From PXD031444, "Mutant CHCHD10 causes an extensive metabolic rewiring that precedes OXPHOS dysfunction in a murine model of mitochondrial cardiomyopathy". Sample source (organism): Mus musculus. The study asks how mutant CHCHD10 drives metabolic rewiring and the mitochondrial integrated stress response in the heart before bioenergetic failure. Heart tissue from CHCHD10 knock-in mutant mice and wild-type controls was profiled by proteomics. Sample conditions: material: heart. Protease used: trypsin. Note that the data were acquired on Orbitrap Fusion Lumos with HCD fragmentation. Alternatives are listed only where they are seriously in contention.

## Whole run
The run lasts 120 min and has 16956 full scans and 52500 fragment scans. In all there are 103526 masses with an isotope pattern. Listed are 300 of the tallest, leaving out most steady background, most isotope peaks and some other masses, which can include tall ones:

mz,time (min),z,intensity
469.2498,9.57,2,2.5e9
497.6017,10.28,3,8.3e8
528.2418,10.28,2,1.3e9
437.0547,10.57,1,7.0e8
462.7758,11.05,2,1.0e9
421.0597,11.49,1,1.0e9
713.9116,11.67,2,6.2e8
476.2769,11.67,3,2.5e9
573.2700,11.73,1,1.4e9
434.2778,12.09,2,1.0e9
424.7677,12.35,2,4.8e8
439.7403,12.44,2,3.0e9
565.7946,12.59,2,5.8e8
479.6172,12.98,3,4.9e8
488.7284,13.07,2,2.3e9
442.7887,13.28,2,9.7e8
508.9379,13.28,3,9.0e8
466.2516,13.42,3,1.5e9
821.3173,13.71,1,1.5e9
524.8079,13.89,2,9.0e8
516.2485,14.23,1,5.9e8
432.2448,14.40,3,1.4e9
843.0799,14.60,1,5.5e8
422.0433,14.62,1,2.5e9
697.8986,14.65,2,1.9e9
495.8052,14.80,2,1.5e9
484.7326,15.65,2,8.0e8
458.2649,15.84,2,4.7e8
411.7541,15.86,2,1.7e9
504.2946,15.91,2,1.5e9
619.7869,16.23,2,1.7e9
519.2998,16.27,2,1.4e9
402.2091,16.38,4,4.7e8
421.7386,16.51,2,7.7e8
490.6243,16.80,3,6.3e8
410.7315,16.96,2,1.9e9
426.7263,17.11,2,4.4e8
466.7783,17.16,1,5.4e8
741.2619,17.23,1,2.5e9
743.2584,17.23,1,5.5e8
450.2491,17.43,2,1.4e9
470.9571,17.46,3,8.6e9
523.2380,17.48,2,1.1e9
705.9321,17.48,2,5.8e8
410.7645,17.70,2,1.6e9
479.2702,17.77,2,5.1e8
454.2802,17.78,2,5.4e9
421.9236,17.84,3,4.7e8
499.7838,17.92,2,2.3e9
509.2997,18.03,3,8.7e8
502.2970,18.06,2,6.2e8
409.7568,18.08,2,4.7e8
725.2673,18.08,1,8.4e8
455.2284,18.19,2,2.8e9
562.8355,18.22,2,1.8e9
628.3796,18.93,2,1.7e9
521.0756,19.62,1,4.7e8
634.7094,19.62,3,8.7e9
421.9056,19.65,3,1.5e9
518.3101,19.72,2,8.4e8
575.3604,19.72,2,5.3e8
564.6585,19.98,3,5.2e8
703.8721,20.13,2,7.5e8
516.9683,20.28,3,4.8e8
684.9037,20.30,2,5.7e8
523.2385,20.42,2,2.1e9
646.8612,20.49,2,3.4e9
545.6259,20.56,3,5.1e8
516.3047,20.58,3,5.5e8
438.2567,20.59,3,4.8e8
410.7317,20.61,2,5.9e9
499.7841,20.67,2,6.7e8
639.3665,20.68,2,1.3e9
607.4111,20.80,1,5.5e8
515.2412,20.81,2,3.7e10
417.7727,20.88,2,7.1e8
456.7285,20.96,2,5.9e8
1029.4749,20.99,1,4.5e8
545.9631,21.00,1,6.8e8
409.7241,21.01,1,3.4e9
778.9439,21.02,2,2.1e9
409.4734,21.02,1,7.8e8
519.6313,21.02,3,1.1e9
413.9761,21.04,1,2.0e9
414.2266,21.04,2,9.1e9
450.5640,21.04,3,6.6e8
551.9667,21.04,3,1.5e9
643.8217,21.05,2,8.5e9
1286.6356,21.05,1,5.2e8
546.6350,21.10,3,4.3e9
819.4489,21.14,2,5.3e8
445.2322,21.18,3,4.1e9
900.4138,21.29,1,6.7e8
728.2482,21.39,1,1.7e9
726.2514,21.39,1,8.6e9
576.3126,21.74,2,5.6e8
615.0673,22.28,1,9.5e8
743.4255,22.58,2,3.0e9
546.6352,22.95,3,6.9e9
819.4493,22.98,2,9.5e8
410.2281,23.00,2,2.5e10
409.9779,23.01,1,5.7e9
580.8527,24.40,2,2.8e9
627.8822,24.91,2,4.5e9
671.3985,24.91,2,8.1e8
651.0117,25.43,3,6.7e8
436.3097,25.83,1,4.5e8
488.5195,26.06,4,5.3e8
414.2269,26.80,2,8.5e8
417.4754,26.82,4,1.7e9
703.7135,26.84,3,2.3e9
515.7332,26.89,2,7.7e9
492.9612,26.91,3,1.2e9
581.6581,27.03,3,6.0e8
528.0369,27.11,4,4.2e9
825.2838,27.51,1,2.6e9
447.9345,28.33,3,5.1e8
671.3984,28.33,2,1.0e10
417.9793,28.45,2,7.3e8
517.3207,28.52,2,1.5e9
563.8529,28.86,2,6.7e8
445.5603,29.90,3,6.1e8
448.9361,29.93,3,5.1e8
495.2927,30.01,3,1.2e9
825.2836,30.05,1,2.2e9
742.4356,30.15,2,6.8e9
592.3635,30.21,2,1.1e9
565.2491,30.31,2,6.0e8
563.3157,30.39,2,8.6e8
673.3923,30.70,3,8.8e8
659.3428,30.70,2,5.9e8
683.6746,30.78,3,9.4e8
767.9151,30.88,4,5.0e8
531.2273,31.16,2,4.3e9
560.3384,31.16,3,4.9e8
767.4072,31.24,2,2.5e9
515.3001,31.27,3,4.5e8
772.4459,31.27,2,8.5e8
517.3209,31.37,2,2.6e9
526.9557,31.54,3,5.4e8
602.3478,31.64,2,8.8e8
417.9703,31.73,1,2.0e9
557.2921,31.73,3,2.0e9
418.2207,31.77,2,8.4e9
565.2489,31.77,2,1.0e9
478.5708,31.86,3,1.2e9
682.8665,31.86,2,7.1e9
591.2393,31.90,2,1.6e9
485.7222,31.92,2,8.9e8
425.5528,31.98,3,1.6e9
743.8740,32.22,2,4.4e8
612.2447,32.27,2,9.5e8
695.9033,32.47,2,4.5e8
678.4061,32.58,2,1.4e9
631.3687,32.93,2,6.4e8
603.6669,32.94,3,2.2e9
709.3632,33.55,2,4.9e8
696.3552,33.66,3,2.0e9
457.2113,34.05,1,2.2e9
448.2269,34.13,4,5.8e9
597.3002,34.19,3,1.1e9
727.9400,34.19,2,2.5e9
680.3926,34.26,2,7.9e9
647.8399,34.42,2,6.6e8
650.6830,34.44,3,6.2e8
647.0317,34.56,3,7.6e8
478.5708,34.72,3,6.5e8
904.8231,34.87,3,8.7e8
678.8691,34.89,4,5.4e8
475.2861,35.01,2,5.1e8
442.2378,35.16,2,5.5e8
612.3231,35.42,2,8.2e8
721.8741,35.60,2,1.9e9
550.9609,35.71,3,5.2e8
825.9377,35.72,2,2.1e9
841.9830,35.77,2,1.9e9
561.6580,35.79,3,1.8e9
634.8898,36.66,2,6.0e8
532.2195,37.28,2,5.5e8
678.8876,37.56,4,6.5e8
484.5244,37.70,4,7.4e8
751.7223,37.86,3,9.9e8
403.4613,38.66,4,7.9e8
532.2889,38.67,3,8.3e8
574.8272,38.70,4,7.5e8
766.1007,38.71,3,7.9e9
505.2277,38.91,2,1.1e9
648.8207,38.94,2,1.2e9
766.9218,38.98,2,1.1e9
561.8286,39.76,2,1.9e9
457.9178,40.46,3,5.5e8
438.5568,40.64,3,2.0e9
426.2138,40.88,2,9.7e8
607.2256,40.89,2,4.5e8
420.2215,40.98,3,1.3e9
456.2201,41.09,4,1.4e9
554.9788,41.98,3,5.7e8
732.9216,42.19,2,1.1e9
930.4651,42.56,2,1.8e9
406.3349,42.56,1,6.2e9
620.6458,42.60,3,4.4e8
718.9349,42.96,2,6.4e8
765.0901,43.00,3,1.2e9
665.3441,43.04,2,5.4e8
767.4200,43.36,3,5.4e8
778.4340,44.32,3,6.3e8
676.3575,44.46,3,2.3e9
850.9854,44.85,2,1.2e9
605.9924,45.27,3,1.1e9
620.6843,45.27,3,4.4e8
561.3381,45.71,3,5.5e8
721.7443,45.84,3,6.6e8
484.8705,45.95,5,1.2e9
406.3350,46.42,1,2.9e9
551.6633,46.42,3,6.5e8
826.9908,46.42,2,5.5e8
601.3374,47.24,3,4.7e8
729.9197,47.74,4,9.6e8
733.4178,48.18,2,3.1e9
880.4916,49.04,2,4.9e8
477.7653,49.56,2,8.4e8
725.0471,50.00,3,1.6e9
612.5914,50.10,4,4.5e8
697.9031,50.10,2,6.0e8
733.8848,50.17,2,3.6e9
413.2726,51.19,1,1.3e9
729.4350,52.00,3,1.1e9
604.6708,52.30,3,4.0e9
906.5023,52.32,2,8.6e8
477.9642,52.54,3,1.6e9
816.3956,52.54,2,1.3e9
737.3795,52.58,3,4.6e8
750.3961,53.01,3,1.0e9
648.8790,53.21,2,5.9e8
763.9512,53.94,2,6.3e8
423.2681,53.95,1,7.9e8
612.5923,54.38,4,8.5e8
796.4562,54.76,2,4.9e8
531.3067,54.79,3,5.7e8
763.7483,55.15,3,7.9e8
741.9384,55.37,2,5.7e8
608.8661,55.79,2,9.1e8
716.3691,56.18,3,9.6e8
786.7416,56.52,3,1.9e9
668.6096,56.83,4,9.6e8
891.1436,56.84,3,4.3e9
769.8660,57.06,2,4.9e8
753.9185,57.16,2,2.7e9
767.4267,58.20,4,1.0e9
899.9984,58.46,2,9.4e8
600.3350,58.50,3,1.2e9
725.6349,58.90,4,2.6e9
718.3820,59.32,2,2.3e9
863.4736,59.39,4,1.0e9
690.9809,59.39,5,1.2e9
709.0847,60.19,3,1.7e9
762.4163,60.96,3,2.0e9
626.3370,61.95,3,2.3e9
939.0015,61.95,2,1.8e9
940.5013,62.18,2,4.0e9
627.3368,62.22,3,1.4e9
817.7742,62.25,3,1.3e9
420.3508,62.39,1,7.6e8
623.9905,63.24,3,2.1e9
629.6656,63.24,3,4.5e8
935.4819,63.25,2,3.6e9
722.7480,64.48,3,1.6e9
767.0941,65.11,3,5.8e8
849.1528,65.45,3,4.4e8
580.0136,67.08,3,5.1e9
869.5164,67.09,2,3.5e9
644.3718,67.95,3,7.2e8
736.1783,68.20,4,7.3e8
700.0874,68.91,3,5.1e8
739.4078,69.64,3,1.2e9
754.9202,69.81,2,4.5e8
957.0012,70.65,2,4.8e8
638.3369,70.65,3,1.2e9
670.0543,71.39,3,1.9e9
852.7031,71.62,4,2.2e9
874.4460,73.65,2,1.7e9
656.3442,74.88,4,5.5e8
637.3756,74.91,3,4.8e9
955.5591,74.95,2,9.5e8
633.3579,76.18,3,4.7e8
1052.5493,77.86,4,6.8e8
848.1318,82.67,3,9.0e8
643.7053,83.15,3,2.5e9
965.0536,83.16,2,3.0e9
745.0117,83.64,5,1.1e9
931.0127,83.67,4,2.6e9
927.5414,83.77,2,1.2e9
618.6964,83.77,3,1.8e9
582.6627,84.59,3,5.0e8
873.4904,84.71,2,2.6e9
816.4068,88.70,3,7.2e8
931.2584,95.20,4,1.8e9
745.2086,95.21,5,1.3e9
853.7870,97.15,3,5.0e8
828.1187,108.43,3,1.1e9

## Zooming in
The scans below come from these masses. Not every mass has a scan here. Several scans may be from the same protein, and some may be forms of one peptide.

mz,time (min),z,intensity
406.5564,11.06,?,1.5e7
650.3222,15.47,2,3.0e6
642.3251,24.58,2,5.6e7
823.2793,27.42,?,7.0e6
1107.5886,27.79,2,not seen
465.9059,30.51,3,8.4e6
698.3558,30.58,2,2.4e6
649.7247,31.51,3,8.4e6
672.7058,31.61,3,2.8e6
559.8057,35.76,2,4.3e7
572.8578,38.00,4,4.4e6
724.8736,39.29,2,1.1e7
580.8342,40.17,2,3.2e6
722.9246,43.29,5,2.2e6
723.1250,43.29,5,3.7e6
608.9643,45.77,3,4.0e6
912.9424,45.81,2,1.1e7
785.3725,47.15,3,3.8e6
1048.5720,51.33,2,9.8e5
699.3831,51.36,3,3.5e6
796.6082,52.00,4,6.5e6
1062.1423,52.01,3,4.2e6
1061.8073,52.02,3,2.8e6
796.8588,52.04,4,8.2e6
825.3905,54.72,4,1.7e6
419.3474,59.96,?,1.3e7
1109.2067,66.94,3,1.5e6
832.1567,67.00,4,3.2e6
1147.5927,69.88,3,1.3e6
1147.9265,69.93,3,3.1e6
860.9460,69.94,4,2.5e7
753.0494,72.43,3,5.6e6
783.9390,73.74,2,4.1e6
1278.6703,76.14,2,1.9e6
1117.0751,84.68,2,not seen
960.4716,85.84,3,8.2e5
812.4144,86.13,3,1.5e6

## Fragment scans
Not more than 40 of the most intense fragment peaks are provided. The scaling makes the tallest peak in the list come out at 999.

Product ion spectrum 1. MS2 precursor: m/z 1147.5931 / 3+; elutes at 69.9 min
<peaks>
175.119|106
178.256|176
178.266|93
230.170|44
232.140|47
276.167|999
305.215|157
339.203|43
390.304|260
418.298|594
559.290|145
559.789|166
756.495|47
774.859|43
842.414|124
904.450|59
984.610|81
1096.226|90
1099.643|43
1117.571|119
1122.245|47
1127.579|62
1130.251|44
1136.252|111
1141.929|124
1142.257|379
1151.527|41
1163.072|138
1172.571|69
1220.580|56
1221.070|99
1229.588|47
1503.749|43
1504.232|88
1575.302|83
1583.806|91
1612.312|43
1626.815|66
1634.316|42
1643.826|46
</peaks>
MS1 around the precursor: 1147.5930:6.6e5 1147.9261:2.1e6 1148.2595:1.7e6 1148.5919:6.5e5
Assigned peaks: 175.119 -> y1, 276.167 -> y2, 305.215 -> tag ion, 339.203 -> internal-PLQ, 390.304 -> a1, 418.298 -> b1, 559.290 -> y10++, 559.789 -> y10++ M+1, 756.495 -> b4, 904.450 -> y8, 984.610 -> b6, 1099.643 -> b7, 1117.571 -> y10, 1220.580 -> y22-NH3++
Sequence: [TMTpro]-LPLQLDDAIRPEVEGEEDGRATVNQDTR (0.90)
Source protein: Aspartate--tRNA ligase, cytoplasmic (Dars1, Q922B2)

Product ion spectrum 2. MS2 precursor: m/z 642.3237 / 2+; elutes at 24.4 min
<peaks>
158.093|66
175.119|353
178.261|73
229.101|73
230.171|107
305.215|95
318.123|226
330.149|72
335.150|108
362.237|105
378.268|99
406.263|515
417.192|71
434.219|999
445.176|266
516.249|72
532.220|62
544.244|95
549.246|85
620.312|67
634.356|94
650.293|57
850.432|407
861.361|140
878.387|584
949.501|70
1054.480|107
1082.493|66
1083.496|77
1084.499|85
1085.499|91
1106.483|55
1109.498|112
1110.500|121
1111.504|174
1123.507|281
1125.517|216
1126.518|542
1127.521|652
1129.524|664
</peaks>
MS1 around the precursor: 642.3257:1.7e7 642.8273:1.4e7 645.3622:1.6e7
Assigned peaks: 158.093 -> y1-NH3, 175.119 -> y1, 229.101 -> internal-PM, 305.215 -> tag ion, 318.123 -> y2-NH3, 330.149 -> internal-PMT, 335.150 -> y2, 378.268 -> a1, 406.263 -> b1, 417.192 -> y3-NH3, 434.219 -> y3, 445.176 -> internal-PMTD, 532.220 -> y4-NH3, 544.244 -> internal-PMTDV, 549.246 -> y4, 634.356 -> b3, 650.293 -> y5, 850.432 -> b5, 861.361 -> y7-NH3, 878.387 -> y7, 949.501 -> b6
Sequence: [TMTpro]-TPMTDVC[Carbamidomethyl]R (0.99)
Source protein: Laminin subunit beta-1 (Lamb1, P02469)

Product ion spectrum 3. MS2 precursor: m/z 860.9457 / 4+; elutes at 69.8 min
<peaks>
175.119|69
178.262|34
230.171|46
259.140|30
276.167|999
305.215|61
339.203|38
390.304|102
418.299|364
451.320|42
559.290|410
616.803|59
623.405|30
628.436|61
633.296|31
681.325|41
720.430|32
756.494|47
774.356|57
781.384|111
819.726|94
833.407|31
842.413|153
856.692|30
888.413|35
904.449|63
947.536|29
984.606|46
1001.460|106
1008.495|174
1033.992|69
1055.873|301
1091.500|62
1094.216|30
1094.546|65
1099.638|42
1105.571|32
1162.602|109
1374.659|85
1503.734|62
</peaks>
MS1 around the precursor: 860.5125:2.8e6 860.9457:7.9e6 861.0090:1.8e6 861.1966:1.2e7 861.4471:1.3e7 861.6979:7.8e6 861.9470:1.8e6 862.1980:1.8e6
Same neutral mass as scan 1, at another charge and at about the same time. The peaks in common include that scan's b1, b4, b6, b7, y1, y2, y8 and y10++.
Assigned peaks: 175.119 -> y1, 259.140 -> y2-NH3, 276.167 -> y2, 305.215 -> tag ion, 339.203 -> internal-PLQ, 390.304 -> a1, 418.299 -> b1, 559.290 -> y10++, 616.803 -> y11++, 628.436 -> b3, 633.296 -> y5, 681.325 -> y12++, 720.430 -> b10++, 756.494 -> b4, 774.356 -> y14++, 781.384 -> y21+++, 819.726 -> y22+++, 833.407 -> y7, 856.692 -> p-NH3++++, 888.413 -> y16++, 904.449 -> y8, 947.536 -> b14++, 984.606 -> b6, 1001.460 -> y18++, 1008.495 -> y27+++, 1055.873 -> b26+++, 1099.638 -> b7, 1162.602 -> b18++, 1503.734 -> y27-NH3++
Sequence: [TMTpro]-LPLQLDDAIRPEVEGEEDGRATVNQDTR (0.99)
Source protein: Aspartate--tRNA ligase, cytoplasmic (Dars1, Q922B2)

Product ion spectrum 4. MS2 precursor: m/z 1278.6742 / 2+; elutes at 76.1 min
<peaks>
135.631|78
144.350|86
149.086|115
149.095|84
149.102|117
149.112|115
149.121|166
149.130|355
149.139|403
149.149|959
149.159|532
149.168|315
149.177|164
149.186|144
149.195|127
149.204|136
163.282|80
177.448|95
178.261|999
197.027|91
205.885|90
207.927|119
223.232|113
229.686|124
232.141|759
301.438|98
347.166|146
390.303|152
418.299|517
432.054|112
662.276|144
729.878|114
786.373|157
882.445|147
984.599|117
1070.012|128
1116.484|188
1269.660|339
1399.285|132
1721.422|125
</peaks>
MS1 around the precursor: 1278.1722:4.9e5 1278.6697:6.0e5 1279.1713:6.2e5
Assigned peaks: 232.141 -> y2, 347.166 -> y3, 390.303 -> a1, 418.299 -> b1, 662.276 -> y6, 786.373 -> y14++, 984.599 -> b6, 1116.484 -> y10, 1269.660 -> p-NH3++
Sequence: [TMTpro]-LPLQLDDAIRPEVEGEEDGR as its M+1 isotope (0.85)
Source protein: Aspartate--tRNA ligase, cytoplasmic (Dars1, Q922B2)

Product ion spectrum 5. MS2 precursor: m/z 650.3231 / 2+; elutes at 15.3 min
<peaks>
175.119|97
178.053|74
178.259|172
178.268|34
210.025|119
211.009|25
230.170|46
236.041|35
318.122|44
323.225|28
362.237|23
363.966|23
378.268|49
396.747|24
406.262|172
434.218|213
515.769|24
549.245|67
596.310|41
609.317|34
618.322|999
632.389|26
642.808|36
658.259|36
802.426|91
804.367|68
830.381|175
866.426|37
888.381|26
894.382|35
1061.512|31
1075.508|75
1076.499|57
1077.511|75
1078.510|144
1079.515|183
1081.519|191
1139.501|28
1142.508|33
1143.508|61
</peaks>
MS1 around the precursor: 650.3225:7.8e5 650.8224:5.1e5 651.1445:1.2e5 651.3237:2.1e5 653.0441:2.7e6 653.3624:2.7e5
Relative to scan 2, this peptide measures about 16.00 Da heavier. Recurring here: scan 2's b1, y1, y3 and y4. Shifted by that mass: that scan's b5 to 866.426, y7 to 894.382.
Assigned peaks: 175.119 -> y1, 318.122 -> y2-NH3, 378.268 -> a1, 406.262 -> b1, 434.218 -> y3, 549.245 -> y4, 618.322 -> p-CH4SO++, 802.426 -> b5-CH4SO, 830.381 -> y7-CH4SO, 866.426 -> b5, 894.382 -> y7
Sequence: [TMTpro]-TPM[Oxidation]TDVC[Carbamidomethyl]R (0.99)
Source protein: Laminin subunit beta-1 (Lamb1, P02469)

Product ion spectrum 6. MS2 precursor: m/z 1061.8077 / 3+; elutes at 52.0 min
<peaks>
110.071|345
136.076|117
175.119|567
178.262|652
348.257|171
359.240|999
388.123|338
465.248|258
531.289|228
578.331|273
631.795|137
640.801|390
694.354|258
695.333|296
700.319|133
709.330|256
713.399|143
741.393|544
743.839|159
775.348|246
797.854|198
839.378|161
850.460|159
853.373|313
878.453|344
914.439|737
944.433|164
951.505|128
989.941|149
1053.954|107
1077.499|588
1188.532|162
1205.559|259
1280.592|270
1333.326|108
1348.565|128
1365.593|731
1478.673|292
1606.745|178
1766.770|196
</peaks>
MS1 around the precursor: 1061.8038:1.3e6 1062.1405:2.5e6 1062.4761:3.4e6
Assigned peaks: 110.071 -> Imm-H, 136.076 -> Imm-Y, 175.119 -> y1, 359.240 -> y3, 465.248 -> b1, 531.289 -> y5, 578.331 -> b2, 631.795 -> b8-H2O++, 640.801 -> b8++, 694.354 -> y6, 700.319 -> b9-H2O++, 709.330 -> b9++, 713.399 -> a3, 741.393 -> b3, 850.460 -> a4, 853.373 -> b11++, 878.453 -> b4, 914.439 -> y8, 989.941 -> b13++, 1053.954 -> b14++, 1077.499 -> y9, 1188.532 -> y10-NH3, 1205.559 -> y10, 1280.592 -> b8, 1348.565 -> y11-NH3, 1365.593 -> y11, 1478.673 -> y12, 1606.745 -> y13, 1766.770 -> y14
Sequence: [TMTpro]-C[Carbamidomethyl]LYHTEGDHC[Carbamidomethyl]QLC[Carbamidomethyl]QYGYYGDALR (0.99)
Source protein: Laminin subunit beta-1 (Lamb1, P02469)

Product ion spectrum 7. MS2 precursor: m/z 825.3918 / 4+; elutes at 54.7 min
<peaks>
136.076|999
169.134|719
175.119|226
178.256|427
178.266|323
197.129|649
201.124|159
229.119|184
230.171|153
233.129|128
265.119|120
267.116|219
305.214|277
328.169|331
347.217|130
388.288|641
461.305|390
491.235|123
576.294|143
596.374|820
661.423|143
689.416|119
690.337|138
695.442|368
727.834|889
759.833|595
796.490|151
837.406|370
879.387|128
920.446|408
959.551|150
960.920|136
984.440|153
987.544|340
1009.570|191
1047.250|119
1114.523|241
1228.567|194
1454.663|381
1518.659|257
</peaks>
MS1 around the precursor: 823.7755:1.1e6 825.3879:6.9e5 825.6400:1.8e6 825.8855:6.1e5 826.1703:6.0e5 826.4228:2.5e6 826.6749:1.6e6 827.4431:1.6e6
Assigned peaks: 136.076 -> Imm-Y, 175.119 -> y1, 305.214 -> tag ion, 328.169 -> internal-PVM, 491.235 -> internal-YPVM, 576.294 -> y4, 596.374 -> b2, 661.423 -> internal-K[TMTpro]VE, 690.337 -> y5, 695.442 -> b3, 727.834 -> y12-CH4SO++, 759.833 -> y12++, 837.406 -> y6, 920.446 -> y7-CH4SO, 959.551 -> a5, 984.440 -> y7, 987.544 -> b5, 1114.523 -> y9-CH4SO, 1228.567 -> y10-CH4SO, 1454.663 -> y12-CH4SO, 1518.659 -> y12
Sequence: YK[TMTpro]VEYPVMYSTDPENGHM[Oxidation]FNC[Carbamidomethyl]IQR (0.90)
Source protein: Glutathione S-transferase 3, mitochondrial (Mgst3, Q9CPU4)

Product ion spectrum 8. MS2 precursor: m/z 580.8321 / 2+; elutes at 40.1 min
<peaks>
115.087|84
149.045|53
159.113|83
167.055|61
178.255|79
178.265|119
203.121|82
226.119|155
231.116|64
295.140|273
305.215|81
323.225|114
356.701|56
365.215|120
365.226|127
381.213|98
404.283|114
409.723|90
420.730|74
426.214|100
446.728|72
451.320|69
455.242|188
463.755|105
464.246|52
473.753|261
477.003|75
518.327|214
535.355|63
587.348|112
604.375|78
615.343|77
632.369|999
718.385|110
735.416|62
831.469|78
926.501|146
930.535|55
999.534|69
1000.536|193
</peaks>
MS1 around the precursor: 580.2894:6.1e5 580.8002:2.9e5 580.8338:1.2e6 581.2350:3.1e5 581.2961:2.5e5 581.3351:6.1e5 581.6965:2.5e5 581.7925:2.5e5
Assigned peaks: 305.215 -> tag ion, 404.283 -> b1, 518.327 -> b2, 604.375 -> a3, 615.343 -> b3-NH3, 632.369 -> b3, 926.501 -> b6-H2O
Sequence: [TMTpro]-VNNPQSVV (0.90)
Source protein: Angiotensinogen (Agt, P11859)

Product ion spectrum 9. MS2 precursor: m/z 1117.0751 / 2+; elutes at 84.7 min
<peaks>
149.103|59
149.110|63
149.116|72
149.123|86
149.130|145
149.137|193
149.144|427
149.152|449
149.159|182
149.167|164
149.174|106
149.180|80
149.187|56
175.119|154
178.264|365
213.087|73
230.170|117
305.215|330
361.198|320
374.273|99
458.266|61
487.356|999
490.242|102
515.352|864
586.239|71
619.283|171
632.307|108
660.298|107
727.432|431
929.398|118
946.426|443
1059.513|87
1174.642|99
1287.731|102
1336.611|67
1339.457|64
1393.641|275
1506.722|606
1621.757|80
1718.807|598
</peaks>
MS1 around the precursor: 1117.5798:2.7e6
Assigned peaks: 175.119 -> y1, 213.087 -> internal-PD, 305.215 -> tag ion, 361.198 -> y2, 374.273 -> a1, 487.356 -> a2, 490.242 -> y3, 515.352 -> b2, 586.239 -> internal-PTEEE, 619.283 -> y4, 660.298 -> y11-NH3++, 727.432 -> b4, 929.398 -> y7-NH3, 946.426 -> y7, 1059.513 -> y8, 1174.642 -> b9, 1287.731 -> b10, 1336.611 -> y11, 1393.641 -> y12, 1506.722 -> y13, 1621.757 -> y14, 1718.807 -> y15
Sequence: [TMTpro]-PIPDIGGGYIPTEEEWR (0.99)
Source protein: OCIA domain-containing protein 1 (Ociad1, Q9CRD0)

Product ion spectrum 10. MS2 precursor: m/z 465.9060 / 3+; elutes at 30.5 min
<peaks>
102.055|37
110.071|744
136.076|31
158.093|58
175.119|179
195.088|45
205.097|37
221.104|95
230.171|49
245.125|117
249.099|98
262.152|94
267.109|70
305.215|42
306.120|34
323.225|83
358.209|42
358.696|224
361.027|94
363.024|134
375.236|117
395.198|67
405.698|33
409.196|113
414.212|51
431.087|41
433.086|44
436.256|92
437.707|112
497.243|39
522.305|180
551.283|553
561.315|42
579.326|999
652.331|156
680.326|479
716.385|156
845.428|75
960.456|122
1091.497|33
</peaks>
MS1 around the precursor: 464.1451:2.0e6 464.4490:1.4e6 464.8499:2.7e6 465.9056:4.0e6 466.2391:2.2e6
Assigned peaks: 102.055 -> Imm-E, 110.071 -> Imm-H, 158.093 -> y1-NH3, 175.119 -> y1, 195.088 -> internal-HG, 205.097 -> internal-GF, 245.125 -> y2-NH3, 249.099 -> internal-EH-H2O, 262.152 -> y2, 267.109 -> internal-EH, 305.215 -> tag ion, 358.209 -> y3-NH3, 358.696 -> y6++, 375.236 -> y3, 409.196 -> b4++, 414.212 -> y7-H2O++, 436.256 -> b1, 437.707 -> b5++, 522.305 -> y4, 551.283 -> b2, 561.315 -> y5-H2O, 579.326 -> y5, 652.331 -> a3, 680.326 -> b3, 716.385 -> y6, 845.428 -> y7, 960.456 -> y8
Sequence: [TMTpro]-MDEHGFISR (0.99)
Source protein: Heat shock protein beta-3 (Hspb3, Q9QZ57)

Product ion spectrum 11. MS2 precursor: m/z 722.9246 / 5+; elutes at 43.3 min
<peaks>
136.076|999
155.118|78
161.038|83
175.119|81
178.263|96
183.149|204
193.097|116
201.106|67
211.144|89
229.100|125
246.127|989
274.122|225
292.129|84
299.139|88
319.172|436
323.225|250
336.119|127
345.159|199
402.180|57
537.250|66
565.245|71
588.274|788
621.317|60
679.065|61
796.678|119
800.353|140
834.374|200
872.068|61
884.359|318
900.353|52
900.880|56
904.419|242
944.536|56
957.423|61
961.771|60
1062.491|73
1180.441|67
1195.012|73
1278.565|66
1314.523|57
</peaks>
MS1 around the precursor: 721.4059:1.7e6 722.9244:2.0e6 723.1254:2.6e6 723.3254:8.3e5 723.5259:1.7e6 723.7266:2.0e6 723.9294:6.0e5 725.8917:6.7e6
Assigned peaks: 136.076 -> Imm-Y, 175.119 -> y1, 183.149 -> internal-PI-CO, 211.144 -> internal-PI, 292.129 -> internal-AGY, 319.172 -> y3, 336.119 -> internal-YGD, 588.274 -> y6, 800.353 -> y8, 884.359 -> y15++, 1195.012 -> y22-H2O++, 1314.523 -> y12
Sequence: [TMTpro]-C[Carbamidomethyl]LAGYYGDPIIGSGDHC[Carbamidomethyl]RPC[Carbamidomethyl]PC[Carbamidomethyl]PDGPDSGR (0.60)
Source protein: Laminin subunit beta-1 (Lamb1, P02469), if the peptide is right

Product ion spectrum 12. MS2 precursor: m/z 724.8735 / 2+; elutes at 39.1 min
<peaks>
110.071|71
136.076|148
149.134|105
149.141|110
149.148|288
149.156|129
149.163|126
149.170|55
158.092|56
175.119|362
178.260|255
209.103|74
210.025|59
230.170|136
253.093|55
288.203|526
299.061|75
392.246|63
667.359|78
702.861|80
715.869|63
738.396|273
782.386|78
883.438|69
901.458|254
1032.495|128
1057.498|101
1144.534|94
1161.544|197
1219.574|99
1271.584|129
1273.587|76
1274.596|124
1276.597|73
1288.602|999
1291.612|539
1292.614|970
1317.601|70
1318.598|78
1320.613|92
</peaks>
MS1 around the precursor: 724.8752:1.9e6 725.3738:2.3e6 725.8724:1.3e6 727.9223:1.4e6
Assigned peaks: 136.076 -> Imm-Y, 158.092 -> y1-NH3, 175.119 -> y1, 288.203 -> y2, 392.246 -> b1, 667.359 -> b4, 715.869 -> p-H2O++, 738.396 -> b5, 782.386 -> y6, 883.438 -> y7, 901.458 -> b6, 1032.495 -> b7, 1057.498 -> y9, 1161.544 -> b8
Sequence: [TMTpro]-SSSTAYMELR (0.99)
Source protein: Immunoglobulin heavy variable 1-22 (Ighv1-22, A0A075B5U7)

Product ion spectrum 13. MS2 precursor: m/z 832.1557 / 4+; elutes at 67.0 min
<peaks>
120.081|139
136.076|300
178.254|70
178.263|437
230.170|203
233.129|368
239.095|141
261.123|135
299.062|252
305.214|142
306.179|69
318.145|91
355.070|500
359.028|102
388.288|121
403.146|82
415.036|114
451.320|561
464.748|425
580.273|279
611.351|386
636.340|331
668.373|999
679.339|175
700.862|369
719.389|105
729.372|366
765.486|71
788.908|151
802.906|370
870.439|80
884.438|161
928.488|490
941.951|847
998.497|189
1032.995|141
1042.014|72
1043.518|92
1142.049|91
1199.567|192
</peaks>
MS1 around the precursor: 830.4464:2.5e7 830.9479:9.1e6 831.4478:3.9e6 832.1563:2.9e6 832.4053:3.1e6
Assigned peaks: 120.081 -> Imm-F, 136.076 -> Imm-Y, 233.129 -> internal-PY-CO, 261.123 -> internal-PY, 305.214 -> tag ion, 306.179 -> y2++, 318.145 -> internal-PYG, 403.146 -> internal-SAED, 451.320 -> y1, 464.748 -> y5++, 580.273 -> b2, 611.351 -> y2, 636.340 -> b5++, 668.373 -> y3, 679.339 -> b3, 700.862 -> b6++, 729.372 -> b7++, 802.906 -> b8++, 884.438 -> b9++, 928.488 -> y5, 941.951 -> b10++, 998.497 -> b11++, 1042.014 -> b12++, 1043.518 -> y6, 1142.049 -> b14++, 1199.567 -> b15++
Sequence: [TMTpro]-C[Carbamidomethyl]DVC[Carbamidomethyl]K[TMTpro]EGFYDLSAEDPYGC[Carbamidomethyl]K[TMTpro] (0.99)
Source protein: Laminin subunit beta-1 (Lamb1, P02469)

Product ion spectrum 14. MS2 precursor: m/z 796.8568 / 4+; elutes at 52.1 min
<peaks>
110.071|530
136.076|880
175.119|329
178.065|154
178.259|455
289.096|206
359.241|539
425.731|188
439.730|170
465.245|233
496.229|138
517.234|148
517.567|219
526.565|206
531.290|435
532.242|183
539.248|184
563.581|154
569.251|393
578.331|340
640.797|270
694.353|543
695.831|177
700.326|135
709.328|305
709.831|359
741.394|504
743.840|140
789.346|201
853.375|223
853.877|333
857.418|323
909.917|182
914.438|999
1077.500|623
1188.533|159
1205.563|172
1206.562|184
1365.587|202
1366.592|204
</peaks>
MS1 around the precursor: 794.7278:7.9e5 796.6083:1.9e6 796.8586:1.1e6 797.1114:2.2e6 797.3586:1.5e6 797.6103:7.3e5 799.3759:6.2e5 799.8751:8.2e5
Assigned peaks: 110.071 -> Imm-H, 136.076 -> Imm-Y, 175.119 -> y1, 289.096 -> internal-C[Carbamidomethyl]Q, 359.241 -> y3, 439.730 -> b4++, 465.245 -> b1, 526.565 -> b10+++, 531.290 -> y5, 539.248 -> y9++, 569.251 -> b11+++, 578.331 -> b2, 640.797 -> b8++, 694.353 -> y6, 700.326 -> b9-H2O++, 709.328 -> b9++, 709.831 -> b9++ M+1, 741.394 -> b3, 789.346 -> b10++, 853.375 -> b11++, 853.877 -> b11++ M+1, 857.418 -> y7, 909.917 -> b12++, 914.438 -> y8, 1077.500 -> y9, 1188.533 -> y10-NH3, 1205.563 -> y10, 1206.562 -> y10 M+1, 1365.587 -> y11, 1366.592 -> y11 M+1
Sequence: [TMTpro]-C[Carbamidomethyl]LYHTEGDHC[Carbamidomethyl]QLC[Carbamidomethyl]QYGYYGDALR as its M+1 isotope (0.99)
Source protein: Laminin subunit beta-1 (Lamb1, P02469)

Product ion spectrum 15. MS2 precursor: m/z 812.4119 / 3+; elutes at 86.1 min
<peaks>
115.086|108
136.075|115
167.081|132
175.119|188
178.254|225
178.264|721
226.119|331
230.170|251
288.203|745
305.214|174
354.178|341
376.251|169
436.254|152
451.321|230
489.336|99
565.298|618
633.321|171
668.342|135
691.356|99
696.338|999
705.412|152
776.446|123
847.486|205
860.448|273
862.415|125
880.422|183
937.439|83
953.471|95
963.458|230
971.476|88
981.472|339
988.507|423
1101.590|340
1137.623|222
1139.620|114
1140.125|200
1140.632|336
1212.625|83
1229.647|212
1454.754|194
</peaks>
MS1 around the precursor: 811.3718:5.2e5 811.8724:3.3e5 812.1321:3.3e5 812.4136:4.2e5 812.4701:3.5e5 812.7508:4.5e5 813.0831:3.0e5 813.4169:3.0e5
Assigned peaks: 175.119 -> y1, 226.119 -> internal-PQ, 288.203 -> y2, 305.214 -> tag ion, 354.178 -> internal-PQQ, 436.254 -> b1, 565.298 -> b2, 633.321 -> y5, 668.342 -> a3, 696.338 -> b3, 860.448 -> y7, 862.415 -> b5-H2O, 880.422 -> b5, 953.471 -> a6, 963.458 -> b6-H2O, 971.476 -> y8-NH3, 981.472 -> b6, 988.507 -> y8, 1101.590 -> y9, 1212.625 -> y10-NH3, 1229.647 -> y10, 1454.754 -> y12
Sequence: [TMTpro]-MEMPSTPQQLQNLTEDIR (0.99)
Source protein: Laminin subunit beta-1 (Lamb1, P02469)

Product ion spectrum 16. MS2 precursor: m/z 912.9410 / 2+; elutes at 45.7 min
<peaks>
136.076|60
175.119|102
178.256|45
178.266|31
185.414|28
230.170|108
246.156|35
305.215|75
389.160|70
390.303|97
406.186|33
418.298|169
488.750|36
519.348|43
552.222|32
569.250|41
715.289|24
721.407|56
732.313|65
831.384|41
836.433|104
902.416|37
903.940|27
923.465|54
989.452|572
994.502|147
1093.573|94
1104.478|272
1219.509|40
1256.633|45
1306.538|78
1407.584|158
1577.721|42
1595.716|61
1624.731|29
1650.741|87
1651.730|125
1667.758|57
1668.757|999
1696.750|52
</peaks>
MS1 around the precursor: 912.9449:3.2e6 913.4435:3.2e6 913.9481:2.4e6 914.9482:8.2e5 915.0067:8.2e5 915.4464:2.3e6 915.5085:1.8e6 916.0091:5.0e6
Assigned peaks: 136.076 -> Imm-Y, 175.119 -> y1, 246.156 -> y2, 305.215 -> tag ion, 389.160 -> y3-NH3, 390.303 -> a1, 406.186 -> y3, 418.298 -> b1, 519.348 -> b2, 552.222 -> y4-NH3, 569.250 -> y4, 715.289 -> y5-NH3, 721.407 -> b4, 732.313 -> y5, 831.384 -> y6, 836.433 -> b5, 902.416 -> y7, 903.940 -> p-H2O++, 923.465 -> b6, 989.452 -> y8, 994.502 -> b7, 1093.573 -> b8, 1104.478 -> y9, 1219.509 -> y10, 1256.633 -> b9, 1306.538 -> y11, 1407.584 -> y12
Sequence: [TMTpro]-LTSDDSAVYYC[Carbamidomethyl]AR (0.99)
Source protein: a variant or close relative of Immunoglobulin heavy variable 1-22 (Ighv1-22, A0A075B5U7)

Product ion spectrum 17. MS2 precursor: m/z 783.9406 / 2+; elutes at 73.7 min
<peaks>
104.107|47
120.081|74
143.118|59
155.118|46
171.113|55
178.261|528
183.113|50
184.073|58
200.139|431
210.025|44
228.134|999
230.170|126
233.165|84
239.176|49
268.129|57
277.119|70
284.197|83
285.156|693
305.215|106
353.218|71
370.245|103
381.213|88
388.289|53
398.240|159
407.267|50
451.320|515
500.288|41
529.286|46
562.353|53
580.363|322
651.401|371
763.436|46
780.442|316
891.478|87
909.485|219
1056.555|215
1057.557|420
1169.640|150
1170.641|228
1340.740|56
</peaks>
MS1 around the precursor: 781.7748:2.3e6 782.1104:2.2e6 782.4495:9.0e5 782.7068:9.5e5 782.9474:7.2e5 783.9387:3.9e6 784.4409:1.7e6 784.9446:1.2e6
Assigned peaks: 120.081 -> Imm-F, 143.118 -> internal-IG-CO, 171.113 -> internal-IG, 200.139 -> a2, 228.134 -> b2, 268.129 -> b3-NH3, 277.119 -> internal-FE, 284.197 -> internal-IGI, 285.156 -> b3, 305.215 -> tag ion, 370.245 -> a4, 381.213 -> b4-NH3, 398.240 -> b4, 451.320 -> y1, 562.353 -> y2-H2O, 580.363 -> y2, 651.401 -> y3, 780.442 -> y4, 891.478 -> y5-H2O, 909.485 -> y5, 1056.555 -> y6, 1169.640 -> y7
Sequence: NIGILFEEAEK[TMTpro] (0.99)
Source protein: Laminin subunit beta-1 (Lamb1, P02469)

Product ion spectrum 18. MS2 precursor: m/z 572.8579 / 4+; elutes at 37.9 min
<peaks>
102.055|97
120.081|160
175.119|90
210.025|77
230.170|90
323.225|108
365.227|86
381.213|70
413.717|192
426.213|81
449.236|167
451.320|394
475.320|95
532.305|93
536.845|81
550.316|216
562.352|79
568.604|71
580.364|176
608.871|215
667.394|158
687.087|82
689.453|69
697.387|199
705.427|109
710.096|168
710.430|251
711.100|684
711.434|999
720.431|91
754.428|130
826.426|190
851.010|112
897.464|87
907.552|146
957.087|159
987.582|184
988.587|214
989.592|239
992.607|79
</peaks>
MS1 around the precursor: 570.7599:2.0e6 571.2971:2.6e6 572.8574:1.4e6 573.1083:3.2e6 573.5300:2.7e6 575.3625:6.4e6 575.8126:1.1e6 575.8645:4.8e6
Assigned peaks: 175.119 -> y1, 475.320 -> b2, 536.845 -> b7++, 568.604 -> p-NH3++++, 608.871 -> y9++, 689.453 -> b4, 851.010 -> y13++, 907.552 -> y14++, 957.087 -> y15++
Sequence: [TMTpro]-AVITVQRPGK[TMTpro]IPASSR (0.90)
Source protein: Laminin subunit beta-1 (Lamb1, P02469)

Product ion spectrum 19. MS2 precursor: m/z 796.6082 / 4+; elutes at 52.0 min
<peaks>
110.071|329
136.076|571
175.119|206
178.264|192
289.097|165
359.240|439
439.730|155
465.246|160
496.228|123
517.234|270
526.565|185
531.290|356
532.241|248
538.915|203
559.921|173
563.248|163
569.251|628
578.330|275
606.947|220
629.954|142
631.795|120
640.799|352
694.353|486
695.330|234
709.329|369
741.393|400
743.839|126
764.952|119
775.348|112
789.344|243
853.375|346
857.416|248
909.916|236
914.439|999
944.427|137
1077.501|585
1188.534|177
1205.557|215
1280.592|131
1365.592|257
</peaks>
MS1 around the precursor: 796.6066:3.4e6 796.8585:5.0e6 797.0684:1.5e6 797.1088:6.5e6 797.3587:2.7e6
Same neutral mass as scan 6, at another charge and at about the same time. Shared peaks include scan 6's y1, y3, y5, y6, y8, y9, y10 and y11.
Assigned peaks: 110.071 -> Imm-H, 136.076 -> Imm-Y, 175.119 -> y1, 289.097 -> internal-C[Carbamidomethyl]Q, 359.240 -> y3, 439.730 -> b4++, 465.246 -> b1, 526.565 -> b10+++, 531.290 -> y5, 569.251 -> b11+++, 578.330 -> b2, 606.947 -> b12+++, 631.795 -> b8-H2O++, 640.799 -> b8++, 694.353 -> y6, 709.329 -> b9++, 741.393 -> b3, 789.344 -> b10++, 853.375 -> b11++, 857.416 -> y7, 909.916 -> b12++, 914.439 -> y8, 1077.501 -> y9, 1188.534 -> y10-NH3, 1205.557 -> y10, 1280.592 -> b8, 1365.592 -> y11
Sequence: [TMTpro]-C[Carbamidomethyl]LYHTEGDHC[Carbamidomethyl]QLC[Carbamidomethyl]QYGYYGDALR (0.99)
Source protein: Laminin subunit beta-1 (Lamb1, P02469)

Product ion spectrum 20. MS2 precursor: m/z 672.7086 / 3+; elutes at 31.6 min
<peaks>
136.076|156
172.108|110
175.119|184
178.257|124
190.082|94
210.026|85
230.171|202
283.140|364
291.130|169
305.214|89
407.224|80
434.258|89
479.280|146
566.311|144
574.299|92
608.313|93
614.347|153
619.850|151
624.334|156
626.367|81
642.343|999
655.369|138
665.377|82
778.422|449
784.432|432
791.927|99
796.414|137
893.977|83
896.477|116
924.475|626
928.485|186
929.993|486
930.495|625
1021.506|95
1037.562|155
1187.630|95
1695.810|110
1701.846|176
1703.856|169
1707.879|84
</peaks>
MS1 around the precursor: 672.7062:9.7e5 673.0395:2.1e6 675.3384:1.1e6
Assigned peaks: 175.119 -> y1, 305.214 -> tag ion, 434.258 -> b1, 608.313 -> y5, 619.850 -> b5++, 655.369 -> b6++, 778.422 -> y7, 791.927 -> y11++, 1021.506 -> y9
Sequence: [TMTpro]-EK[TMTpro]EQDAVSFQAR (0.99)
Source protein: Coiled-coil domain-containing protein 91 (Ccdc91, Q9D8L5)

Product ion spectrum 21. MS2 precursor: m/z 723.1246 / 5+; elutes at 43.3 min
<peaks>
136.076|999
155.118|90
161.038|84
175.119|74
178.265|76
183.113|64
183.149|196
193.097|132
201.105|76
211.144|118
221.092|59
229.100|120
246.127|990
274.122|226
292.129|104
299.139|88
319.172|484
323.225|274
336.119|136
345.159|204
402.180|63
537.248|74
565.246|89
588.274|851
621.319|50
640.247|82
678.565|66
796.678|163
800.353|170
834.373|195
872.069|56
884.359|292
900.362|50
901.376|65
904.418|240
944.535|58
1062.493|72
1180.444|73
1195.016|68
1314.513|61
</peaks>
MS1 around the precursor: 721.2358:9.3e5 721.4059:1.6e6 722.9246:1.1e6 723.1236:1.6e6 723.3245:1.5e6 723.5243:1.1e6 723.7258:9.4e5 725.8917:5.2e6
Assigned peaks: 136.076 -> Imm-Y, 175.119 -> y1, 183.149 -> internal-PI-CO, 193.097 -> internal-GY-CO, 211.144 -> internal-PI, 221.092 -> internal-GY, 292.129 -> internal-AGY, 319.172 -> y3, 336.119 -> internal-YGD, 588.274 -> y6, 800.353 -> y8, 884.359 -> y15++, 1195.016 -> y22-H2O++, 1314.513 -> y12
Sequence: [TMTpro]-C[Carbamidomethyl]LAGYYGDPIIGSGDHC[Carbamidomethyl]RPC[Carbamidomethyl]PC[Carbamidomethyl]PDGPDSGR as its M+1 isotope (0.60)
Source protein: Laminin subunit beta-1 (Lamb1, P02469), if the peptide is right

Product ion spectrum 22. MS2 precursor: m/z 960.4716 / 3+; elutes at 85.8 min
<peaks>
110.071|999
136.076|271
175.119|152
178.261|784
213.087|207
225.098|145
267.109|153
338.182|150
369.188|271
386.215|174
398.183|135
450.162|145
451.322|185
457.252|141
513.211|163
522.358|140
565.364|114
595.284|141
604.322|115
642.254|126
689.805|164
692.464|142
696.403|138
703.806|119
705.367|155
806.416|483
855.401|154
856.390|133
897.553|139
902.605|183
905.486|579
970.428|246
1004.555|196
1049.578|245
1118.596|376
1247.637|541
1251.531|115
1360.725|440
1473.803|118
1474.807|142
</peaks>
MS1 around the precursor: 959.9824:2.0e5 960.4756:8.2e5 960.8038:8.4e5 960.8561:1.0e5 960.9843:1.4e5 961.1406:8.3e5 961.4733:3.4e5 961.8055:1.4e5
Assigned peaks: 110.071 -> Imm-H, 136.076 -> Imm-Y, 175.119 -> y1, 213.087 -> b2, 225.098 -> internal-SH, 267.109 -> internal-HE, 338.182 -> internal-SHL, 369.188 -> y3-NH3, 386.215 -> y3, 398.183 -> internal-PYH, 457.252 -> y4, 513.211 -> b4, 604.322 -> y5, 642.254 -> b5, 703.806 -> b12++, 705.367 -> y6, 806.416 -> y7, 856.390 -> b7, 905.486 -> y8, 970.428 -> b8, 1004.555 -> y9, 1118.596 -> y10, 1247.637 -> y11, 1251.531 -> b11-H2O, 1360.725 -> y12, 1473.803 -> y13, 1474.807 -> y13 M+1
Sequence: DPYHETLNPDSHLIENVVTTFAPNR (0.99)
Source protein: Laminin subunit beta-1 (Lamb1, P02469)

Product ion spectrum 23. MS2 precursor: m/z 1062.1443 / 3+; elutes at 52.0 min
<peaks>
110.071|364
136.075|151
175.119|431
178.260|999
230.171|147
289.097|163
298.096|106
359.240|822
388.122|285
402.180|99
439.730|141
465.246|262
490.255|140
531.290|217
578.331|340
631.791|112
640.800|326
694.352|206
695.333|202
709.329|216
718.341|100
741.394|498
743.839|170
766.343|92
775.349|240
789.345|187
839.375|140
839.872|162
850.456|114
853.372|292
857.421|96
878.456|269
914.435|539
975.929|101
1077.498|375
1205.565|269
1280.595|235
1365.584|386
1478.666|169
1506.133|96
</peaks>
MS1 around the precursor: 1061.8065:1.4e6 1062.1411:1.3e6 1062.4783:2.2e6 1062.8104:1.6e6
Assigned peaks: 110.071 -> Imm-H, 136.075 -> Imm-Y, 175.119 -> y1, 289.097 -> internal-C[Carbamidomethyl]Q, 298.096 -> internal-HC[Carbamidomethyl], 359.240 -> y3, 402.180 -> internal-YHT, 439.730 -> b4++, 465.246 -> b1, 490.255 -> b5++, 531.290 -> y5, 578.331 -> b2, 631.791 -> b8-H2O++, 640.800 -> b8++, 694.352 -> y6, 709.329 -> b9++, 741.394 -> b3, 789.345 -> b10++, 850.456 -> a4, 853.372 -> b11++, 857.421 -> y7, 878.456 -> b4, 914.435 -> y8, 1077.498 -> y9, 1205.565 -> y10, 1280.595 -> b8, 1365.584 -> y11, 1478.666 -> y12
Sequence: [TMTpro]-C[Carbamidomethyl]LYHTEGDHC[Carbamidomethyl]QLC[Carbamidomethyl]QYGYYGDALR as its M+1 isotope (0.99)
Source protein: Laminin subunit beta-1 (Lamb1, P02469)

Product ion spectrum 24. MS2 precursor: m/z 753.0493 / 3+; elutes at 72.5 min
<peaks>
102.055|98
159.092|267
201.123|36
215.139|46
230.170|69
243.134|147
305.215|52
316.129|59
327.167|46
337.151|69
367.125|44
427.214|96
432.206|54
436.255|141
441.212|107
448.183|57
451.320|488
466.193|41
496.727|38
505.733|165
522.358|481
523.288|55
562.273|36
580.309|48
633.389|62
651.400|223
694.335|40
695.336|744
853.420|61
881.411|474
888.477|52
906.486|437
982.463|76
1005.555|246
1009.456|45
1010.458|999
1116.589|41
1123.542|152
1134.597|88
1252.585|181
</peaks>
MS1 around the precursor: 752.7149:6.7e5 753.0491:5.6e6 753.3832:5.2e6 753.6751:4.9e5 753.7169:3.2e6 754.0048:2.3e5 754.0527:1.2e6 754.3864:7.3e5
Assigned peaks: 102.055 -> Imm-E, 159.092 -> Imm-W, 215.139 -> internal-EL-CO, 243.134 -> internal-EL, 305.215 -> tag ion, 316.129 -> internal-WE, 436.255 -> b1, 451.320 -> y1, 522.358 -> y2, 523.288 -> b2, 580.309 -> b3, 633.389 -> y3-H2O, 651.400 -> y3, 695.336 -> b4, 853.420 -> a5, 881.411 -> b5, 888.477 -> y6-H2O, 906.486 -> y6, 982.463 -> a6, 1005.555 -> y7, 1010.458 -> b6, 1116.589 -> y8-H2O, 1123.542 -> b7, 1134.597 -> y8, 1252.585 -> b8
Sequence: [TMTpro]-MSGDWELEVN[Ammonia-loss]GTEAK[TMTpro] (0.70)
Source protein: Complement component 1 Q subcomponent-binding protein, mitochondrial (C1qbp, Q8R5L1), if the peptide is right

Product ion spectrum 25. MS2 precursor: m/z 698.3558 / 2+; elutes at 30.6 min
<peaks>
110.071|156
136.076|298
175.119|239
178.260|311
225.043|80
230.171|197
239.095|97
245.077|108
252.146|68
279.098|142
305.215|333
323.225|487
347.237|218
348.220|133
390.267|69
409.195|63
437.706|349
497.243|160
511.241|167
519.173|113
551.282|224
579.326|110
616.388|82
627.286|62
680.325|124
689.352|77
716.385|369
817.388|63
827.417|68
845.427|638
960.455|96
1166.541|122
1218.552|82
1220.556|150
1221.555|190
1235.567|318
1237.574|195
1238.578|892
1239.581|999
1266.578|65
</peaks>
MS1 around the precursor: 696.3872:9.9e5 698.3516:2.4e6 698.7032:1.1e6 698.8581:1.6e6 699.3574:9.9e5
Same neutral mass as scan 10, at another charge and at about the same time. The peaks in common include that scan's b3, b4++, b5++, y1, y5, y6, y7 and y8.
Assigned peaks: 110.071 -> Imm-H, 175.119 -> y1, 305.215 -> tag ion, 409.195 -> b4++, 437.706 -> b5++, 511.241 -> b6++, 551.282 -> b2, 579.326 -> y5, 680.325 -> b3, 689.352 -> p-H2O++, 716.385 -> y6, 817.388 -> b4, 827.417 -> y7-H2O, 845.427 -> y7, 960.455 -> y8
Sequence: [TMTpro]-MDEHGFISR (0.99)
Source protein: Heat shock protein beta-3 (Hspb3, Q9QZ57)

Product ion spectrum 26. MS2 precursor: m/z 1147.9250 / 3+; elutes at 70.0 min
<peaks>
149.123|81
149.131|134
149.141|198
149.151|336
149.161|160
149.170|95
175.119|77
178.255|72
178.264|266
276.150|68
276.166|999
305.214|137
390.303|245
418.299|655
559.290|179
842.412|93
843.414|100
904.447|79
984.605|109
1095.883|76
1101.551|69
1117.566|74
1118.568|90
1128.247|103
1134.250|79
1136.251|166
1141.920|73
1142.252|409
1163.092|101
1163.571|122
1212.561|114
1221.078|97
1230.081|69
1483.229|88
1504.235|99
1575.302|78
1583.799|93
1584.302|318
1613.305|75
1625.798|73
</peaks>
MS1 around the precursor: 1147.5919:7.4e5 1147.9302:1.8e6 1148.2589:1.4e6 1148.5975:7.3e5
Assigned peaks: 175.119 -> y1, 276.166 -> y2, 305.214 -> tag ion, 390.303 -> a1, 418.299 -> b1, 559.290 -> y10++, 904.447 -> y8, 984.605 -> b6, 1117.566 -> y10, 1118.568 -> y10 M+1, 1141.920 -> p-NH3+++, 1142.252 -> p-NH3+++ M+1
Sequence: [TMTpro]-LPLQLDDAIRPEVEGEEDGRATVNQDTR as its M+1 isotope (0.60)
Source protein: Aspartate--tRNA ligase, cytoplasmic (Dars1, Q922B2), if the peptide is right

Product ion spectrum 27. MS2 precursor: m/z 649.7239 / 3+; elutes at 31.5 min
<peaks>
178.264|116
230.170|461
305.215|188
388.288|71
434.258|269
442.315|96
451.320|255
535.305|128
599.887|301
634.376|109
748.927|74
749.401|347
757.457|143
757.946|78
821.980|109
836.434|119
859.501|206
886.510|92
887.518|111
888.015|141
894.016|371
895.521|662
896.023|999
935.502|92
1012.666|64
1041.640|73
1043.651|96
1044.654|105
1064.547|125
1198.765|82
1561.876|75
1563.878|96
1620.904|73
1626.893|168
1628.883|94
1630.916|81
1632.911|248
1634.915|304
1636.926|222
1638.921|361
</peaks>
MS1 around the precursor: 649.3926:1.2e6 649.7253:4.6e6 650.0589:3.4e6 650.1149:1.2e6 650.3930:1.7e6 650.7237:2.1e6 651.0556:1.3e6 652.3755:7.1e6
Assigned peaks: 305.215 -> tag ion, 434.258 -> b1, 442.315 -> y2++, 451.320 -> y1, 535.305 -> b2, 599.887 -> y5++, 634.376 -> b3, 748.927 -> b8++, 749.401 -> b4, 757.457 -> y8++, 836.434 -> b5, 935.502 -> b6, 1012.666 -> y3, 1064.547 -> b7, 1198.765 -> y5
Sequence: [TMTpro]-ETVDSVEK[TMTpro]K[TMTpro] (0.99)
Source protein: Laminin subunit beta-1 (Lamb1, P02469)

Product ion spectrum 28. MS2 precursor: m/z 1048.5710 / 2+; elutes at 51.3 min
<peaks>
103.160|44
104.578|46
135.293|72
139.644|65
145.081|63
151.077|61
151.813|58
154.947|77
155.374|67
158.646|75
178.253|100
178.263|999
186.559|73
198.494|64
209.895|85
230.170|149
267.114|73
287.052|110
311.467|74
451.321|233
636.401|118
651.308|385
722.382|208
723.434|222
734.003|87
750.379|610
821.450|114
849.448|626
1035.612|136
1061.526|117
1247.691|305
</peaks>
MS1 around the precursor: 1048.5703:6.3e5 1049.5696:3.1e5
Assigned peaks: 451.321 -> y1, 636.401 -> y3, 651.308 -> b3, 722.382 -> a4, 723.434 -> y4, 750.379 -> b4, 821.450 -> a5, 849.448 -> b5, 1035.612 -> y7, 1061.526 -> b7, 1247.691 -> y9
Sequence: [TMTpro]-GC[Carbamidomethyl]EVVPDVNVSGQK[TMTpro] (0.99)
Source protein: Fermitin family homolog 3 (Fermt3, Q8K1B8)

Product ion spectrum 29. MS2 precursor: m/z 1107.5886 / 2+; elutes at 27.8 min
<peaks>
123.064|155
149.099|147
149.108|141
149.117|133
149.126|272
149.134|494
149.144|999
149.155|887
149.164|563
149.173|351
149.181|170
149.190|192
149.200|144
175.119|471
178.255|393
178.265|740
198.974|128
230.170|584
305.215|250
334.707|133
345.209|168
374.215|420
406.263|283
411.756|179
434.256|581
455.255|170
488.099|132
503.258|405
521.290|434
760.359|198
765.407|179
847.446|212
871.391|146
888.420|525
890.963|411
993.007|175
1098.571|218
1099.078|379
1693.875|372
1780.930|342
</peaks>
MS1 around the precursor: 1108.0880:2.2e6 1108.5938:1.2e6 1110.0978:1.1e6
Assigned peaks: 175.119 -> y1, 305.215 -> tag ion, 374.215 -> y3, 406.263 -> a1, 434.256 -> b1, 503.258 -> y4, 521.290 -> b2, 760.359 -> y6, 765.407 -> b4, 847.446 -> y11++, 871.391 -> y7-NH3, 888.420 -> y7, 890.963 -> y12++, 1099.078 -> p-NH3++, 1693.875 -> y11, 1780.930 -> y12
Sequence: [TMTpro]-ESPFK[TMTpro]EQQEEQAR (0.99)
Source protein: Laminin subunit beta-1 (Lamb1, P02469)

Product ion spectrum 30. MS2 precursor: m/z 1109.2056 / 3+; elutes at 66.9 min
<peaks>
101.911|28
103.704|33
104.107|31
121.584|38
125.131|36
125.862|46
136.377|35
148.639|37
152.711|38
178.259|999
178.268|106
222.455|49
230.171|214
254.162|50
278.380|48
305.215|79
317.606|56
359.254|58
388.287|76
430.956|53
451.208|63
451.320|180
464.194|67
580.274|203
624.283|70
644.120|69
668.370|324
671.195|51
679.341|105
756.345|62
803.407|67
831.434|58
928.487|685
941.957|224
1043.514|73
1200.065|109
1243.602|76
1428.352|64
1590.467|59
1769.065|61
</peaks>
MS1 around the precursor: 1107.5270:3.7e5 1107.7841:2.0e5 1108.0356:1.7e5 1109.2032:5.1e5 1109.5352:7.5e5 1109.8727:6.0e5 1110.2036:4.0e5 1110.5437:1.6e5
Same neutral mass as scan 13, in a different charge state and at about the same time. Shared peaks include that scan's b2, b3, b10++, y1, y3, y5 and y6.
Assigned peaks: 305.215 -> tag ion, 451.320 -> y1, 580.274 -> b2, 668.370 -> y3, 679.341 -> b3, 831.434 -> y4, 928.487 -> y5, 941.957 -> b10++, 1043.514 -> y6, 1243.602 -> y8
Sequence: [TMTpro]-C[Carbamidomethyl]DVC[Carbamidomethyl]K[TMTpro]EGFYDLSAEDPYGC[Carbamidomethyl]K[TMTpro] (0.90)
Source protein: Laminin subunit beta-1 (Lamb1, P02469)

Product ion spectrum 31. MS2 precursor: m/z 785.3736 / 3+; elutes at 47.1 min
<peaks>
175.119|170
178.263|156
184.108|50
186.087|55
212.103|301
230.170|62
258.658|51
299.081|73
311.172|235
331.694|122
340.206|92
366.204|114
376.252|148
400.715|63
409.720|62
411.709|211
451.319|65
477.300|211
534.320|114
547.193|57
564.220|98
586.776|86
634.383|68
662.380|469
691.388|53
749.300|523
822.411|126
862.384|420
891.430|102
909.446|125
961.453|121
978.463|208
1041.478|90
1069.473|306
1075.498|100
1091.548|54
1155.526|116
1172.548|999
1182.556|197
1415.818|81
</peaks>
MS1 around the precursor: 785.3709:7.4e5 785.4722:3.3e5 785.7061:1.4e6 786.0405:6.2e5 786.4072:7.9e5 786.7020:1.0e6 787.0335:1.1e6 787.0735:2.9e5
Assigned peaks: 175.119 -> y1, 184.108 -> internal-PN-CO, 186.087 -> internal-GQ, 212.103 -> internal-PN, 311.172 -> internal-PNV, 376.252 -> b1, 477.300 -> b2, 534.320 -> b3, 547.193 -> y4-NH3, 564.220 -> y4, 586.776 -> y10++, 634.383 -> a4, 662.380 -> b4, 749.300 -> y6, 822.411 -> b5, 862.384 -> y7, 891.430 -> b6-H2O, 909.446 -> b6, 961.453 -> y8, 1041.478 -> a7, 1069.473 -> b7, 1075.498 -> y9, 1155.526 -> y10-NH3, 1172.548 -> y10, 1182.556 -> b8
Sequence: [TMTpro]-ATGQC[Carbamidomethyl]SC[Carbamidomethyl]LPNVIGQNC[Carbamidomethyl]DR (0.99)
Source protein: Laminin subunit beta-1 (Lamb1, P02469)

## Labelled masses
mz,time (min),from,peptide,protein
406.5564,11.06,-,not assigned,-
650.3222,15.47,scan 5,[TMTpro]-TPM[Oxidation]TDVC[Carbamidomethyl]R,Lamb1
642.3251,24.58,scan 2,[TMTpro]-TPMTDVC[Carbamidomethyl]R,Lamb1
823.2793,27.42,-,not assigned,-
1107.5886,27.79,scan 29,[TMTpro]-ESPFK[TMTpro]EQQEEQAR,Lamb1
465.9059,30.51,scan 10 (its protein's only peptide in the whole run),[TMTpro]-MDEHGFISR,Hspb3 (rests on one peptide)
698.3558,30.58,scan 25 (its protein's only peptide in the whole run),[TMTpro]-MDEHGFISR,Hspb3 (rests on one peptide)
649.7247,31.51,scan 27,[TMTpro]-ETVDSVEK[TMTpro]K[TMTpro],Lamb1
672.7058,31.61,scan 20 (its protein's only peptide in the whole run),[TMTpro]-EK[TMTpro]EQDAVSFQAR,Ccdc91 (rests on one peptide)
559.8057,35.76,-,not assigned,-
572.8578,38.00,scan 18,[TMTpro]-AVITVQRPGK[TMTpro]IPASSR,Lamb1
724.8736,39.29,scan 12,[TMTpro]-SSSTAYMELR,Ighv1-22
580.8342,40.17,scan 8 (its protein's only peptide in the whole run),[TMTpro]-VNNPQSVV,Agt (rests on one peptide)
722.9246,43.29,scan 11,[TMTpro]-C[Carbamidomethyl]LAGYYGDPIIGSGDHC[Carbamidomethyl]RPC[Carbamidomethyl]PC[Carbamidomethyl]PDGPDSGR (uncertain),"Lamb1, if the peptide is right"
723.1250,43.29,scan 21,[TMTpro]-C[Carbamidomethyl]LAGYYGDPIIGSGDHC[Carbamidomethyl]RPC[Carbamidomethyl]PC[Carbamidomethyl]PDGPDSGR as its M+1 isotope (uncertain),"Lamb1, if the peptide is right"
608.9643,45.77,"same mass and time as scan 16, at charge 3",[TMTpro]-LTSDDSAVYYC[Carbamidomethyl]AR,a variant or close relative of Ighv1-22
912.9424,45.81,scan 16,[TMTpro]-LTSDDSAVYYC[Carbamidomethyl]AR,a variant or close relative of Ighv1-22
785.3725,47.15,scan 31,[TMTpro]-ATGQC[Carbamidomethyl]SC[Carbamidomethyl]LPNVIGQNC[Carbamidomethyl]DR,Lamb1
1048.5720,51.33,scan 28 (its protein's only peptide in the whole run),[TMTpro]-GC[Carbamidomethyl]EVVPDVNVSGQK[TMTpro],Fermt3 (rests on one peptide)
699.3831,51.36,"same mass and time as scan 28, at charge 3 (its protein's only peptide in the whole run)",[TMTpro]-GC[Carbamidomethyl]EVVPDVNVSGQK[TMTpro],Fermt3 (rests on one peptide)
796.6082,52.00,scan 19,[TMTpro]-C[Carbamidomethyl]LYHTEGDHC[Carbamidomethyl]QLC[Carbamidomethyl]QYGYYGDALR,Lamb1
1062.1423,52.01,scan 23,[TMTpro]-C[Carbamidomethyl]LYHTEGDHC[Carbamidomethyl]QLC[Carbamidomethyl]QYGYYGDALR as its M+1 isotope,Lamb1
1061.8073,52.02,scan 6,[TMTpro]-C[Carbamidomethyl]LYHTEGDHC[Carbamidomethyl]QLC[Carbamidomethyl]QYGYYGDALR,Lamb1
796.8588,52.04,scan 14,[TMTpro]-C[Carbamidomethyl]LYHTEGDHC[Carbamidomethyl]QLC[Carbamidomethyl]QYGYYGDALR as its M+1 isotope,Lamb1
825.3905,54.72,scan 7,YK[TMTpro]VEYPVMYSTDPENGHM[Oxidation]FNC[Carbamidomethyl]IQR,Mgst3
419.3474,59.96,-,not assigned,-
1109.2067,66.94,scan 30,[TMTpro]-C[Carbamidomethyl]DVC[Carbamidomethyl]K[TMTpro]EGFYDLSAEDPYGC[Carbamidomethyl]K[TMTpro],Lamb1
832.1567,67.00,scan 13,[TMTpro]-C[Carbamidomethyl]DVC[Carbamidomethyl]K[TMTpro]EGFYDLSAEDPYGC[Carbamidomethyl]K[TMTpro],Lamb1
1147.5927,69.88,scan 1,[TMTpro]-LPLQLDDAIRPEVEGEEDGRATVNQDTR,Dars1
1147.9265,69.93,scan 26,[TMTpro]-LPLQLDDAIRPEVEGEEDGRATVNQDTR as its M+1 isotope (uncertain),"Dars1, if the peptide is right"
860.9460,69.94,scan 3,[TMTpro]-LPLQLDDAIRPEVEGEEDGRATVNQDTR,Dars1
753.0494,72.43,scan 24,[TMTpro]-MSGDWELEVN[Ammonia-loss]GTEAK[TMTpro] (uncertain),"C1qbp, if the peptide is right"
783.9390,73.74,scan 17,NIGILFEEAEK[TMTpro],Lamb1
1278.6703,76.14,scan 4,[TMTpro]-LPLQLDDAIRPEVEGEEDGR as its M+1 isotope,Dars1
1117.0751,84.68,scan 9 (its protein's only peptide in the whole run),[TMTpro]-PIPDIGGGYIPTEEEWR,Ociad1 (rests on one peptide)
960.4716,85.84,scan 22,DPYHETLNPDSHLIENVVTTFAPNR,Lamb1
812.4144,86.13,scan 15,[TMTpro]-MEMPSTPQQLQNLTEDIR,Lamb1

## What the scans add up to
- Scans 1, 3 and 4: 2 peptides of Aspartate--tRNA ligase, cytoplasmic (Dars1, Q922B2). These scans cover residues 152-179 of its 501 residues. Scan 26 may belong here too.
- Scans 2, 5, 6, 13, 14, 15, 17, 18, 19, 22, 23, 27, 29, 30 and 31: 10 peptides of Laminin subunit beta-1 (Lamb1, P02469). These scans cover residues 83-107, 437-456, 627-642, 749-756, 1000-1022, 1050-1067, 1218-1226, 1245-1255, 1364-1376 and 1531-1548 of its 1786 residues. Scans 11 and 21 may belong here too.
- Scans 12 and 16: 2 peptides of Immunoglobulin heavy variable 1-22 (Ighv1-22, A0A075B5U7) or of its close relatives.